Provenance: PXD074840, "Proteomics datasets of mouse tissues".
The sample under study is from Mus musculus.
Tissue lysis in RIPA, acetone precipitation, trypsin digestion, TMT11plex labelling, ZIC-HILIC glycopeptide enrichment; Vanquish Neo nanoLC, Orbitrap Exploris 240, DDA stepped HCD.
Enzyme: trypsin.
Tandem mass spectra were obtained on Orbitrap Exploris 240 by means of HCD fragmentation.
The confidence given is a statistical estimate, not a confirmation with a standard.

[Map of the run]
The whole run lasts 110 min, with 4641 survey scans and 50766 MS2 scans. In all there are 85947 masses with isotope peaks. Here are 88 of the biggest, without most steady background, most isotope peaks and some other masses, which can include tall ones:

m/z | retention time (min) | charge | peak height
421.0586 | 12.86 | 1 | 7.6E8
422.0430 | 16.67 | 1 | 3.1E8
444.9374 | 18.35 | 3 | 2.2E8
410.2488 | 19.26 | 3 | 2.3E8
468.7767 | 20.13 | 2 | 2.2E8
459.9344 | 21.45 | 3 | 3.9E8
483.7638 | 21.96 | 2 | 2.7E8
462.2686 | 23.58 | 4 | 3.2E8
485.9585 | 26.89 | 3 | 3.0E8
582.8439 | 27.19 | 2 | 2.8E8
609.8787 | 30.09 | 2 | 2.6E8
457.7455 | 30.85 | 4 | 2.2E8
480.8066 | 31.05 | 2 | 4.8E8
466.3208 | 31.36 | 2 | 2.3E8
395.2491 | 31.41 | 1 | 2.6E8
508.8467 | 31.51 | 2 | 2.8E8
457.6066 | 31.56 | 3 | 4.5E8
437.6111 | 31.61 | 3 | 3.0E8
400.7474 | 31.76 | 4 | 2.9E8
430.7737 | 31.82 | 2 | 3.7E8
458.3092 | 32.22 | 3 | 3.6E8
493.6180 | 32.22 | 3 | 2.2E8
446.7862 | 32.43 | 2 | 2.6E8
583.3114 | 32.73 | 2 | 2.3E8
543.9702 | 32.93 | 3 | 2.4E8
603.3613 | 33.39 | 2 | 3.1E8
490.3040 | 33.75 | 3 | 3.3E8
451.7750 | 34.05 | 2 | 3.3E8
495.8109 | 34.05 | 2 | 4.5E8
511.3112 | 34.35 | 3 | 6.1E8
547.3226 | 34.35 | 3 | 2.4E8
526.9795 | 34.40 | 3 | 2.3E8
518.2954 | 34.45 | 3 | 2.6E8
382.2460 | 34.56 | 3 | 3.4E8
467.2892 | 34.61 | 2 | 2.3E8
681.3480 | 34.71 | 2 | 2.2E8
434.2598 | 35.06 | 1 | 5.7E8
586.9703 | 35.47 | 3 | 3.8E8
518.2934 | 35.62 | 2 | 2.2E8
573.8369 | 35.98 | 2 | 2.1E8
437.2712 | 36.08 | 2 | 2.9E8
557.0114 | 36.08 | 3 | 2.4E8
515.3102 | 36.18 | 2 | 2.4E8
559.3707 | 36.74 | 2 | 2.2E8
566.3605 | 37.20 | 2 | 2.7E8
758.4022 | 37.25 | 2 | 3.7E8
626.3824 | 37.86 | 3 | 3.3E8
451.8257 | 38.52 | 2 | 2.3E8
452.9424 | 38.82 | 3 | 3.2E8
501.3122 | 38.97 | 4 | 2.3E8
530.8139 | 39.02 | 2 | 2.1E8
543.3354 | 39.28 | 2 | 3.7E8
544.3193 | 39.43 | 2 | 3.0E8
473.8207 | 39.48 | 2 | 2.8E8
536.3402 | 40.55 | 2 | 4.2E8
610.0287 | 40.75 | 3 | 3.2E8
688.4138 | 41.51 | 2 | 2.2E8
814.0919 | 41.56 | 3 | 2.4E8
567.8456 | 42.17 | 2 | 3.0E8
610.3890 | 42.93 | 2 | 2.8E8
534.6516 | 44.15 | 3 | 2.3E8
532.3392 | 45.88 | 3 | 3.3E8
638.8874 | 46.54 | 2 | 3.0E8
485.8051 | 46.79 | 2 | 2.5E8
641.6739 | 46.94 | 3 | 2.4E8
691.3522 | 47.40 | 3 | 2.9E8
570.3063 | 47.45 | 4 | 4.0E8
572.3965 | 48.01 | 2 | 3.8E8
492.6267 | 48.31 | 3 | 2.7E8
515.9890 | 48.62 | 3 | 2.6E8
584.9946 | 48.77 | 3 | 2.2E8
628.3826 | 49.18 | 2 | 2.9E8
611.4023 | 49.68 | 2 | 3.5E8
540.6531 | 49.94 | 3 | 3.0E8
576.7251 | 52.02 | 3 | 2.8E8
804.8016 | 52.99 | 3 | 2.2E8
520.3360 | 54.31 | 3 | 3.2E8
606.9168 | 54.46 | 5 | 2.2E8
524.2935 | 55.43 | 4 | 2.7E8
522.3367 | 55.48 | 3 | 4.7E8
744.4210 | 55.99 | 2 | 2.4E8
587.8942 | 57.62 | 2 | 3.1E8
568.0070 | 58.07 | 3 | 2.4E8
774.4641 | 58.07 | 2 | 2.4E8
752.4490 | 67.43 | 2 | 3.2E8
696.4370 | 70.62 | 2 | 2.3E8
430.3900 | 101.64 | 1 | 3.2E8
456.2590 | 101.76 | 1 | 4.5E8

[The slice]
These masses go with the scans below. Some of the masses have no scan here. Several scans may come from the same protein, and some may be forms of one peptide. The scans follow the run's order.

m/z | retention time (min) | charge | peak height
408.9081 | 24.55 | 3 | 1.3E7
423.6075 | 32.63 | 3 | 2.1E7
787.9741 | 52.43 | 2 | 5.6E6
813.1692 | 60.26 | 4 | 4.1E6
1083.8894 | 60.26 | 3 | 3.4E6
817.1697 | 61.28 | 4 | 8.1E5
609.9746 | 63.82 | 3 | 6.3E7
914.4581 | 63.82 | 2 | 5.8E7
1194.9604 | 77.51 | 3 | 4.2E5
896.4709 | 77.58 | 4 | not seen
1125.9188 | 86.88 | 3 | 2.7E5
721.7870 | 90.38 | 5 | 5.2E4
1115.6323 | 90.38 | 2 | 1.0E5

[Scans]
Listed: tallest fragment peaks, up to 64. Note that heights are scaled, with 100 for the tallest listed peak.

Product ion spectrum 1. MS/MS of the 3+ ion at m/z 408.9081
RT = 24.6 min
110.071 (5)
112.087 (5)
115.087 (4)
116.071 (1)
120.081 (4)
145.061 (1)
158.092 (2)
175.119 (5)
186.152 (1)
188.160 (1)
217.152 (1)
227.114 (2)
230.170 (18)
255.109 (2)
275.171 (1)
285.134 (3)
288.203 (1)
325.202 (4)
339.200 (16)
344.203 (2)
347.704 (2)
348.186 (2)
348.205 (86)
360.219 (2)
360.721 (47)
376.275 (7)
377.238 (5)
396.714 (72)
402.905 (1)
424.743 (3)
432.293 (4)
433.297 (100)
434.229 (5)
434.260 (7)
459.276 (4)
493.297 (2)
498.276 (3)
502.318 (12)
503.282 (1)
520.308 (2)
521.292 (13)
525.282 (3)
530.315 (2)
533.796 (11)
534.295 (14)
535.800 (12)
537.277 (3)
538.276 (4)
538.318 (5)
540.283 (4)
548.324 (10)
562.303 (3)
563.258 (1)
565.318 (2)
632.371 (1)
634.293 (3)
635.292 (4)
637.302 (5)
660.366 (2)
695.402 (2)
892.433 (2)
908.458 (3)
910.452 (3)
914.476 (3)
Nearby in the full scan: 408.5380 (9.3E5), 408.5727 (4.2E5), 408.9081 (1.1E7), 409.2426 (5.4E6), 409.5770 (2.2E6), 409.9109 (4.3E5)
Best candidate: [+229.1629]-FGSRN[+0.9840]GK[+229.1629]
Confidence: 99%
Annotation: y1 376.275, y2 433.297, y2++ 217.152, y3 548.324, y6++ 424.743, b1 377.238, b2 434.260, b3 521.292, b4++ 339.200, b5++ 396.714, y3-H2O 530.315, y4-NH3++ 344.203, b3-H2O 503.282, b4-NH3 660.366, a3 493.297, precursor-H2O+++ 402.905, internal-GS 145.061, imm R-NH3 112.087, imm F 120.081, tag ion 230.170

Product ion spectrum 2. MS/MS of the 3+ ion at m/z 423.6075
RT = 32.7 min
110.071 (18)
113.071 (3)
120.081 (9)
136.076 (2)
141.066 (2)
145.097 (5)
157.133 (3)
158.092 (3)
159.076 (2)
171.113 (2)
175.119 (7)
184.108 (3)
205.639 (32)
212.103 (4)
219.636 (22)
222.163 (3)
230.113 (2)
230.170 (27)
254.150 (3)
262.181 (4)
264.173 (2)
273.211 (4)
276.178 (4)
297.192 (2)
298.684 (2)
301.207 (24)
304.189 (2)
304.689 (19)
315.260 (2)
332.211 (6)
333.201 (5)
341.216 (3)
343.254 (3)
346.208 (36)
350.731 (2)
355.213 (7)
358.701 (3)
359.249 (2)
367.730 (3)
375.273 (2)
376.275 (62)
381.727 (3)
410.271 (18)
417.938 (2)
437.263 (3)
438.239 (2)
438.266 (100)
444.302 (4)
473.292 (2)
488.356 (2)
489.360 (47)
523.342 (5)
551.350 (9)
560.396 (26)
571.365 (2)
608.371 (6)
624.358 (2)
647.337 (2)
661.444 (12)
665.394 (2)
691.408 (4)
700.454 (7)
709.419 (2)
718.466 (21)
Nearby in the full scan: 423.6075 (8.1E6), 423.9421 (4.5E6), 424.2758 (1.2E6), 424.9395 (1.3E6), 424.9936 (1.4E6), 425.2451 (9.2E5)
Best candidate: [+229.1629]-AHLGTALK[+229.1629]
Confidence: 99%
Annotation: y1 376.275, y2 489.360, y3 560.396, y4 661.444, y5 718.466, b1 301.207, b2 438.266, b2++ 219.636, b3 551.350, b3++ 276.178, b4 608.371, b4++ 304.689, b5 709.419, b5++ 355.213, y1-NH3 359.249, y5-H2O 700.454, y5-H2O++ 350.731, b5-H2O 691.408, b5-H2O++ 346.208, b6-H2O++ 381.727, a1 273.211, a2 410.271, internal-GT-H2O 141.066, internal-GT 159.076, internal-LG 171.113, internal-GTA-H2O 212.103, internal-GTA 230.113, imm H 110.071, tag ion 230.170

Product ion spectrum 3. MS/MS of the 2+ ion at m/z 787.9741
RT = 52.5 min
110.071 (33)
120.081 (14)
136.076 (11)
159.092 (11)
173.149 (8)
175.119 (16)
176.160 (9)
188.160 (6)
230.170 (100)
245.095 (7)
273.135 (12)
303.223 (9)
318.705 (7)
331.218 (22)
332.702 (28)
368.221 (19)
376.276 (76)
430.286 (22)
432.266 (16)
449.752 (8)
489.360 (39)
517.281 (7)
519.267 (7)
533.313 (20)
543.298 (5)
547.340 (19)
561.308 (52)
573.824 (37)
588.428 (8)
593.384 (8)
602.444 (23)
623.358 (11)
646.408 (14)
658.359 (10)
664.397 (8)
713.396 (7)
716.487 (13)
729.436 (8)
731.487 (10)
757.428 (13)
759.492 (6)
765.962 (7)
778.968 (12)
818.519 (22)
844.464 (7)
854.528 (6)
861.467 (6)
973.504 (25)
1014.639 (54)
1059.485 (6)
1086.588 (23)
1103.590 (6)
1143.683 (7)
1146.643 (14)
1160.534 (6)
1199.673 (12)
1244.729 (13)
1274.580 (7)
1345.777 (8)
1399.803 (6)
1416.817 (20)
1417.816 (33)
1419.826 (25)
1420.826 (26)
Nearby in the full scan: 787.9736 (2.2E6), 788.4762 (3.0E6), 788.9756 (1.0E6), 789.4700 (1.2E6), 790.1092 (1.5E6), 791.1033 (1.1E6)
Best candidate: [+229.1629]-TTEPVSELLK[+229.1629]
Confidence: 99%
Annotation: y1 376.276, y2 489.360, y3 602.444, y4 731.487, y5 818.519, y7 1014.639, y8 1143.683, y9 1244.729, b1 331.218, b2 432.266, b3 561.308, b4 658.359, b5 757.428, b6 844.464, b7 973.504, b8 1086.588, b9 1199.673, b3-H2O 543.298, a1 303.223, a3 533.313, a5 729.436, precursor-H2O++ 778.968, tag ion 230.170

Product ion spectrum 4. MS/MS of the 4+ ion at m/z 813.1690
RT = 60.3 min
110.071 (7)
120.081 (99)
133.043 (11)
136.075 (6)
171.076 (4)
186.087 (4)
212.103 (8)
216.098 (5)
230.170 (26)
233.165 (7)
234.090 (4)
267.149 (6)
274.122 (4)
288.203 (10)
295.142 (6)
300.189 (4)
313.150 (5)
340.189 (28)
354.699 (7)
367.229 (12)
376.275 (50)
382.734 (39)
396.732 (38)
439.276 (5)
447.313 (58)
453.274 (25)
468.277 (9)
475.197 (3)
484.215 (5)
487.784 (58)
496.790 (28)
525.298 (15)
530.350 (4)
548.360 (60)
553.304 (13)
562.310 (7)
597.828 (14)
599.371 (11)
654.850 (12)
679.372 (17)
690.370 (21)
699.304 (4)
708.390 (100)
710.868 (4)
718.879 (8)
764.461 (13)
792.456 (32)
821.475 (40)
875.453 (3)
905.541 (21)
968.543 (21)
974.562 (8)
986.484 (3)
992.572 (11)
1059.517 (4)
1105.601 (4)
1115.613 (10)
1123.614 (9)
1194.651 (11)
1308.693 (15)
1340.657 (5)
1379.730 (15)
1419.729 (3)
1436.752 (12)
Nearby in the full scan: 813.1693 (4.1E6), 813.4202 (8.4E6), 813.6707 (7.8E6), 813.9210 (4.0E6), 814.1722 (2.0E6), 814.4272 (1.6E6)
Best candidate: [+229.1629]-HTGPGILSMANAGPNTNGSQFFIC[+57.0215]TAK[+229.1629]
Confidence: 99%
Annotation: y1 376.275, y2 447.313, y3 548.360, y4 708.390, y4++ 354.699, y5 821.475, y6 968.543, y7 1115.613, b1 367.229, b2 468.277, b3 525.298, b5 679.372, b5++ 340.189, b6 792.456, b6++ 396.732, b7 905.541, b7++ 453.274, b8 992.572, b8++ 496.790, b9 1123.614, b9++ 562.310, b10 1194.651, b10++ 597.828, b11 1308.693, b11++ 654.850, b12 1379.730, b12++ 690.370, b13 1436.752, b13++ 718.879, y3-H2O 530.350, b8-H2O 974.562, b8-H2O++ 487.784, b9-H2O 1105.601, b9-H2O++ 553.304, b13-NH3 1419.729, b20-NH3++ 1059.517, a6 764.461, internal-AN 186.087, internal-PN 212.103, internal-NT 216.098, internal-FF-CO 267.149, internal-IC[+57.0215] 274.122, internal-FF 295.142, internal-PNT 313.150, internal-PNTNG 484.215, imm H 110.071, imm F 120.081, imm C(cam) 133.043, tag ion 230.170

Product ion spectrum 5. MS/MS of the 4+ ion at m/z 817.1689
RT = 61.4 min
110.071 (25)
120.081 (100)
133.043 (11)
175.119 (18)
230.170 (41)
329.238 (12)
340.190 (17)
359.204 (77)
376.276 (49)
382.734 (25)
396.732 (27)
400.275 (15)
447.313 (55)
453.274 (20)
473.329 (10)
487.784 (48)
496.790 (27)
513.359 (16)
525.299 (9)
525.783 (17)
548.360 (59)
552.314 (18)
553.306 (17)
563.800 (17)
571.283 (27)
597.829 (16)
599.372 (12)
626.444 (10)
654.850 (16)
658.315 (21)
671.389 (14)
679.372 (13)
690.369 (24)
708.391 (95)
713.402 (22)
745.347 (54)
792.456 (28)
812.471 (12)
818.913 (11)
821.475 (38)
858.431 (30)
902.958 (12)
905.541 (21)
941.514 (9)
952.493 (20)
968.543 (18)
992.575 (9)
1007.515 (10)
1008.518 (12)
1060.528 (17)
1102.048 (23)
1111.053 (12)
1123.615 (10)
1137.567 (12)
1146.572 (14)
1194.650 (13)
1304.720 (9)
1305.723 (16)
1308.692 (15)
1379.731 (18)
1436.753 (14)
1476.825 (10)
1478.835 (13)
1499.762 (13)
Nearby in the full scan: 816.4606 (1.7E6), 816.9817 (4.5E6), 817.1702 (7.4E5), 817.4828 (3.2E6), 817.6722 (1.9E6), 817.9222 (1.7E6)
Relative to scan 4, this peptide measures about 16.00 Da heavier. The peaks in common include scan 4's b12++, b13, y1, y2, y3, y4, y5 and y6.
Best candidate: [+229.1629]-HTGPGILSMANAGP[+15.9949]NTNGSQFFIC[+57.0215]TAK[+229.1629]
Confidence: 99%
Annotation: y1 376.276, y2 447.313, y3 548.360, y4 708.391, y5 821.475, y6 968.543, b3 525.299, b5 679.372, b5++ 340.190, b6 792.456, b6++ 396.732, b7 905.541, b7++ 453.274, b8 992.575, b8++ 496.790, b9 1123.615, b10 1194.650, b10++ 597.829, b11 1308.692, b11++ 654.850, b12 1379.731, b12++ 690.369, b13 1436.753, b8-H2O++ 487.784, b9-H2O++ 553.306, imm H 110.071, imm F 120.081, imm C(cam) 133.043, tag ion 230.170
Probably co-isolated: [+229.1629]-VALIGSPVDLTYR, charge 2, m/z 816.98; its peaks: y1 175.119, b2 400.275, b3 513.359, y4 552.314, b4 626.444, y9 1007.515, y12 1304.720

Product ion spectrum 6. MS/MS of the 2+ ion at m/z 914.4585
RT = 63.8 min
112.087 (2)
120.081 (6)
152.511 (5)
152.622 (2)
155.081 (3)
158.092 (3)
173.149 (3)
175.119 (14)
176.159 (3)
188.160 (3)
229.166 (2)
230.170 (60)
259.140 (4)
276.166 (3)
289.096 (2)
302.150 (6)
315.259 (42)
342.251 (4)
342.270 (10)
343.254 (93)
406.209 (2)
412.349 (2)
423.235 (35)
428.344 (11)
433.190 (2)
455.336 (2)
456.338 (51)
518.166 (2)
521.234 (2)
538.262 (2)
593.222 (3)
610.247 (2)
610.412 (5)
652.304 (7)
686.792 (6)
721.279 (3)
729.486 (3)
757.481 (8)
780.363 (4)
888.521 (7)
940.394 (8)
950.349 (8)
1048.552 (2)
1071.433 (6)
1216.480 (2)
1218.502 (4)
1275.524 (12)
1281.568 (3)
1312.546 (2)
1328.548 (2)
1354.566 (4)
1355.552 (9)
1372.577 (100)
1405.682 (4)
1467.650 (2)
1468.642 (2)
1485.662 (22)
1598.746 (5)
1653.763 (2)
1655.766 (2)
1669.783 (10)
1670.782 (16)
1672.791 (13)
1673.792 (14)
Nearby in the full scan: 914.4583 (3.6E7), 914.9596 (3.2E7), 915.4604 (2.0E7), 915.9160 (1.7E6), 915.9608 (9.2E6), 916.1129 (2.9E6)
Best candidate: [+229.1629]-IIPGFMC[+57.0215]QGGDFTR
Confidence: 99%
Annotation: y1 175.119, y2 276.166, y3 423.235, y4 538.262, y6 652.304, y7 780.363, y8 940.394, y9 1071.433, y10 1218.502, y11 1275.524, y12 1372.577, y12++ 686.792, y13 1485.662, b1 343.254, b2 456.338, b4 610.412, b5 757.481, b6 888.521, b7 1048.552, b11 1405.682, y1-NH3 158.092, y2-NH3 259.140, y3-NH3 406.209, y4-NH3 521.234, y12-H2O 1354.566, y12-NH3 1355.552, y13-H2O 1467.650, y13-NH3 1468.642, a1 315.259, a2 428.344, a5 729.486, internal-PG 155.081, internal-C[+57.0215]Q 289.096, internal-PGF 302.150, internal-PGFM 433.190, internal-PGFMC[+57.0215] 593.222, internal-PGFMC[+57.0215]Q 721.279, imm R-NH3 112.087, imm F 120.081, tag ion 230.170

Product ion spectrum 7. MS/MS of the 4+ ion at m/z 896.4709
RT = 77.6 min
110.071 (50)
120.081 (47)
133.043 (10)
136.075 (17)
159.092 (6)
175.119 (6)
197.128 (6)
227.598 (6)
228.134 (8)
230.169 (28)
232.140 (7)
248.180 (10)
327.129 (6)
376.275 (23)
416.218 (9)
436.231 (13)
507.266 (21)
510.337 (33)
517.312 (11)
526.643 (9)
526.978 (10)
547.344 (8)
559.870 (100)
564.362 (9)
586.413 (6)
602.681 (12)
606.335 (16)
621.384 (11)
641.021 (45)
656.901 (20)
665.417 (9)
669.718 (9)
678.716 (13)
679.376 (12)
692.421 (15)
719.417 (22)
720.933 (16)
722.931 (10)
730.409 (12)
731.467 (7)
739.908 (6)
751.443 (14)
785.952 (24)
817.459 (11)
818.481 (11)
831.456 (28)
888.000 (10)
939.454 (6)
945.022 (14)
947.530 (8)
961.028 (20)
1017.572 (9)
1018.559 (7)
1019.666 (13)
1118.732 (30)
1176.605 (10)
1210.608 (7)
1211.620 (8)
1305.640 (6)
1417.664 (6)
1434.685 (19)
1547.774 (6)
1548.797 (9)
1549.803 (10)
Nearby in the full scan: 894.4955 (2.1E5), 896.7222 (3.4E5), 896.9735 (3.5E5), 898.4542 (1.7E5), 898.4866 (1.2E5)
Best candidate: [+229.1629]-K[+229.1629]ITAFVPNDGC[+57.0215]LNFIEENDEVLVAGFGR
Confidence: 99%
Annotation: y1 175.119, y2 232.140, y4 436.231, y5 507.266, y6 606.335, y7 719.417, y8 818.481, y9 947.530, y11 1176.605, y12 1305.640, y13 1434.685, y14 1547.774, b5 1019.666, b5++ 510.337, b6 1118.732, b6++ 559.870, b8++ 665.417, b9++ 722.931, b10++ 751.443, b11++ 831.456, b12++ 888.000, b13++ 945.022, b14++ 1018.559, y13-NH3 1417.664, b8-NH3++ 656.901, internal-VP 197.128, internal-LN 228.134, internal-PND 327.129, imm F 120.081, imm C(cam) 133.043, tag ion 230.169

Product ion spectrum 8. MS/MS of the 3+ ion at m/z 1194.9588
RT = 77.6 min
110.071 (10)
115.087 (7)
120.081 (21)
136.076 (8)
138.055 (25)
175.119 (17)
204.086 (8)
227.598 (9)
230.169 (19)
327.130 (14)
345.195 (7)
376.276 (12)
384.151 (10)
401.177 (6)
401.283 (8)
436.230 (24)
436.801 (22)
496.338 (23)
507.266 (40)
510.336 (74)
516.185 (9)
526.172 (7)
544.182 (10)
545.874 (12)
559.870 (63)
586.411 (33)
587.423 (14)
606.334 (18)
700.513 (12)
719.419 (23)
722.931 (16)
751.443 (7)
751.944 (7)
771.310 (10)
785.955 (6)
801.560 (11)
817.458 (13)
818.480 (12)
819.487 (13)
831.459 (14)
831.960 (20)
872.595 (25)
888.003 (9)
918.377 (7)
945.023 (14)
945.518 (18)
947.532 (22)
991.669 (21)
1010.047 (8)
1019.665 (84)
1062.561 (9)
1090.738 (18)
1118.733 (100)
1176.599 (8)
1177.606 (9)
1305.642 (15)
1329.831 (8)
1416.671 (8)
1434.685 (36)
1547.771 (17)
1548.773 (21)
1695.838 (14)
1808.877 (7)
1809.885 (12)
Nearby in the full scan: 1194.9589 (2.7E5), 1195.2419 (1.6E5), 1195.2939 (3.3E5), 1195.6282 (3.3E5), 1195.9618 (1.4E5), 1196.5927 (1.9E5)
Same neutral mass as scan 7, at another charge and at about the same time. Recurring here: that scan's y6, y7, y8, y9, y11, y12, y13 and y14.
Best candidate: [+229.1629]-K[+229.1629]ITAFVPNDGC[+57.0215]LNFIEENDEVLVAGFGR
Confidence: 99%
Annotation: y1 175.119, y4 436.230, y5 507.266, y6 606.334, y7 719.419, y8 818.480, y9 947.532, y10 1062.561, y11 1176.599, y12 1305.642, y13 1434.685, y14 1547.771, y16 1808.877, b1 587.423, b2 700.513, b3 801.560, b3++ 401.283, b4 872.595, b4++ 436.801, b5 1019.665, b5++ 510.336, b6 1118.733, b6++ 559.870, b8 1329.831, b9++ 722.931, b10++ 751.443, b11++ 831.459, b12++ 888.003, b13++ 945.023, y13-H2O 1416.671, b14-NH3++ 1010.047, a5 991.669, a6 1090.738, internal-PND 327.130, internal-PNDG 384.151, internal-PNDGC[+57.0215] 544.182, imm F 120.081, tag ion 230.169, b10++ M+1 751.944, b11++ M+1 831.960, b13++ M+1 945.518, y11 M+1 1177.606, y14 M+1 1548.773, y16 M+1 1809.885

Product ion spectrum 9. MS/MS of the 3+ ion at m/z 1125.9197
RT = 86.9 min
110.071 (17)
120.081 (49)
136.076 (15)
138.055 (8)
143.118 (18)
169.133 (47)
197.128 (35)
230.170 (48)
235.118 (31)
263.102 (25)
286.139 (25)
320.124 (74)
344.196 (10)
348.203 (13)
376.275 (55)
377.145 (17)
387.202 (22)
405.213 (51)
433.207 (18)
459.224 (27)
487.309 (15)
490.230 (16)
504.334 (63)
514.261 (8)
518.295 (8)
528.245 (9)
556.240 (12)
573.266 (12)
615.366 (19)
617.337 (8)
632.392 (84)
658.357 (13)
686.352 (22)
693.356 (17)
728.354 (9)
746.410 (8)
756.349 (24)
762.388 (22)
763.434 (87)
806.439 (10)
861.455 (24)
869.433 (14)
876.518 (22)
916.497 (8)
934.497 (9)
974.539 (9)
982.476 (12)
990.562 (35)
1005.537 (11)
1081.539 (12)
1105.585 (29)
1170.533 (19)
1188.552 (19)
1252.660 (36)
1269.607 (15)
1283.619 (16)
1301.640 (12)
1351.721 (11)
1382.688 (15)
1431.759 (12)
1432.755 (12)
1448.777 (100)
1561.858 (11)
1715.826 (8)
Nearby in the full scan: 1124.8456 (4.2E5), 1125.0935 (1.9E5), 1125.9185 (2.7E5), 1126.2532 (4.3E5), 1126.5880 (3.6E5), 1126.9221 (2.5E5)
Best candidate: FDGILGMGYPHISVNNVLPVFDNLMQQK[+229.1629]
Confidence: 99%
Annotation: y1 376.275, y2 504.334, y3 632.392, y4 763.434, y5 876.518, y6 990.562, y7 1105.585, y8 1252.660, y9 1351.721, y10 1448.777, y11 1561.858, b2 263.102, b3 320.124, b4 433.207, b11 1188.552, b12 1301.640, b16 1715.826, y2-NH3 487.309, y3-NH3 615.366, y4-NH3 746.410, y10-NH3 1431.759, b11-H2O 1170.533, b12-H2O 1283.619, a4 405.213, internal-PV-CO 169.133, internal-PV 197.128, internal-PH 235.118, internal-DGI 286.139, internal-PVF 344.196, internal-PHI 348.203, internal-FDN 377.145, internal-PVFD 459.224, internal-FDNL 490.230, internal-PVFDN 573.266, internal-PVFDNL 686.352, imm H 110.071, imm F 120.081, imm Y 136.076, tag ion 230.170, y10-NH3 M+1 1432.755

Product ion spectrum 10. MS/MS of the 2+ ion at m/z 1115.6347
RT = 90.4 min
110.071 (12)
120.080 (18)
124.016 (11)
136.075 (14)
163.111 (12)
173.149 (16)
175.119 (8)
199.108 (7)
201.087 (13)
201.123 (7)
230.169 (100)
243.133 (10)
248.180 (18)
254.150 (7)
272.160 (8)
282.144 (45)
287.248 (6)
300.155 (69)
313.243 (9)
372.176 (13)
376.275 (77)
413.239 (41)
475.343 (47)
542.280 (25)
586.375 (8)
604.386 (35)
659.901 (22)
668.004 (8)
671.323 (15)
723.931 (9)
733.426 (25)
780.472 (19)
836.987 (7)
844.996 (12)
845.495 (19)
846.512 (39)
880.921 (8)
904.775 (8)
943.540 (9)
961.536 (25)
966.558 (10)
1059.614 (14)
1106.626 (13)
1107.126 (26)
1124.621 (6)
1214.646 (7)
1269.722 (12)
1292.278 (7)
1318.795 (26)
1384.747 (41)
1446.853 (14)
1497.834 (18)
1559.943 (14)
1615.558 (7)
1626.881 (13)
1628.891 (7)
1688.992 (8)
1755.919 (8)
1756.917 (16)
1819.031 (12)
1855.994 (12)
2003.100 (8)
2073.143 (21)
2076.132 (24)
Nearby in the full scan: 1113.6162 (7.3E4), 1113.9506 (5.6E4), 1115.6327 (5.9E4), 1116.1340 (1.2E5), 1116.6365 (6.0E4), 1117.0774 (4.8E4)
Best candidate: [+42.0106]-ASVLEELQK[+229.1629]DLEEVK[+229.1629]
Confidence: 99%
Annotation: y1 376.275, y2 475.343, y3 604.386, y4 733.426, y5 846.512, y6 961.536, y7 1318.795, y7++ 659.901, y8 1446.853, y8++ 723.931, y9 1559.943, y9++ 780.472, y10 1688.992, y10++ 844.996, b2 201.087, b3 300.155, b4 413.239, b5 542.280, b6 671.323, b9 1269.722, b10 1384.747, b11 1497.834, b12 1626.881, b13 1755.919, y3-H2O 586.375, b3-H2O 282.144, a3 272.160, precursor-H2O++ 1106.626, precursor-NH3++ 1107.126, internal-LE 243.133, internal-LEE 372.176, tag ion 230.169, y10++ M+1 845.495, b13 M+1 1756.917

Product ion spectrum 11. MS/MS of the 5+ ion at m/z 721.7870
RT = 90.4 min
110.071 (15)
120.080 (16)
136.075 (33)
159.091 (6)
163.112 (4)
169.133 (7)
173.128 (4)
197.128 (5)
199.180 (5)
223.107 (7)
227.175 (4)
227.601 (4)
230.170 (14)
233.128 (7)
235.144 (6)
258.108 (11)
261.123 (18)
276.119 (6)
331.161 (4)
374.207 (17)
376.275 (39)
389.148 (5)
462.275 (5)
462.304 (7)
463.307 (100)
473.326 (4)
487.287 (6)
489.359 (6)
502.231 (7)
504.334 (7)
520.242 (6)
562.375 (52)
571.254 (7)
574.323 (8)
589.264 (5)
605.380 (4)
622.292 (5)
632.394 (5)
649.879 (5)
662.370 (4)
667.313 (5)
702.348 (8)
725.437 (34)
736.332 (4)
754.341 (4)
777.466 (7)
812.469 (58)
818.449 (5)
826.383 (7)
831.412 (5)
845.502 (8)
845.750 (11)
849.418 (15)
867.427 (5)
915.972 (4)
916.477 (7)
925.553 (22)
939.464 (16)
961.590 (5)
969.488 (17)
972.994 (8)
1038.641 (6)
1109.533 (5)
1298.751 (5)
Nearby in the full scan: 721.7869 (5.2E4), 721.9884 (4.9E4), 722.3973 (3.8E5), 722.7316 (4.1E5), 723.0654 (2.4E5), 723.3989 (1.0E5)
Relative to scan 9, the neutral mass is about 229.16 Da heavier. The peaks in common include scan 9's y1, y2 and y3. Moved by the same mass: that scan's b4 to 662.370.
Best candidate: [+229.1629]-FDGILGMGYPHISVNNVLPVFDNLMQQK[+229.1629]
Confidence: 60%
Annotation: y1 376.275, y2 504.334, y3 632.394, b4 662.370, b15++ 915.972, b16++ 972.994, imm H 110.071, imm F 120.080, imm Y 136.075, tag ion 230.170, b15++ M+1 916.477

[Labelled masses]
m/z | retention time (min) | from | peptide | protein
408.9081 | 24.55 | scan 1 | [+229.1629]-FGSRN[+0.9840]GK[+229.1629] | Ppia
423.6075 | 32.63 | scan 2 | [+229.1629]-AHLGTALK[+229.1629] | Rps23
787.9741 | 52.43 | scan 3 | [+229.1629]-TTEPVSELLK[+229.1629] | Ctsd
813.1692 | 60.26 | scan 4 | [+229.1629]-HTGPGILSMANAGPNTNGSQFFIC[+57.0215]TAK[+229.1629] | Ppia
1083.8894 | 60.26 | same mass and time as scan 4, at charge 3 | [+229.1629]-HTGPGILSMANAGPNTNGSQFFIC[+57.0215]TAK[+229.1629] | Ppia
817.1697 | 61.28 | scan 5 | [+229.1629]-HTGPGILSMANAGP[+15.9949]NTNGSQFFIC[+57.0215]TAK[+229.1629] | Ppia
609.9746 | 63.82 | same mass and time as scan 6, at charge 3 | [+229.1629]-IIPGFMC[+57.0215]QGGDFTR | Ppia
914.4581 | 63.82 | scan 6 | [+229.1629]-IIPGFMC[+57.0215]QGGDFTR | Ppia
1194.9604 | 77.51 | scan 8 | [+229.1629]-K[+229.1629]ITAFVPNDGC[+57.0215]LNFIEENDEVLVAGFGR | Rps23
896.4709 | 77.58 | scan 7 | [+229.1629]-K[+229.1629]ITAFVPNDGC[+57.0215]LNFIEENDEVLVAGFGR | Rps23
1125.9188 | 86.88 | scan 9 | FDGILGMGYPHISVNNVLPVFDNLMQQK[+229.1629] | Ctsd
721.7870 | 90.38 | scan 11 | [+229.1629]-FDGILGMGYPHISVNNVLPVFDNLMQQK[+229.1629] (uncertain) | Ctsd, if the peptide is right
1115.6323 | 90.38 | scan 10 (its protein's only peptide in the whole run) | [+42.0106]-ASVLEELQK[+229.1629]DLEEVK[+229.1629] | Cacybp (rests on one peptide)

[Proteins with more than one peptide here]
- Scans 1, 4, 5 and 6: 3 peptides of Peptidyl-prolyl cis-trans isomerase A (Ppia, P17742). These scans cover residues 56-69, 92-118 and 145-151 of its 164 residues.
- Scans 2, 7 and 8: 2 peptides of Small ribosomal subunit protein uS12 (Rps23, P62267). These scans cover residues 30-37 and 80-107 of its 143 residues.
- Scans 3 and 9: 2 peptides of Cathepsin D (Ctsd, P18242). These scans cover residues 63-72 and 193-220 of its 410 residues. Scan 11 may belong here too.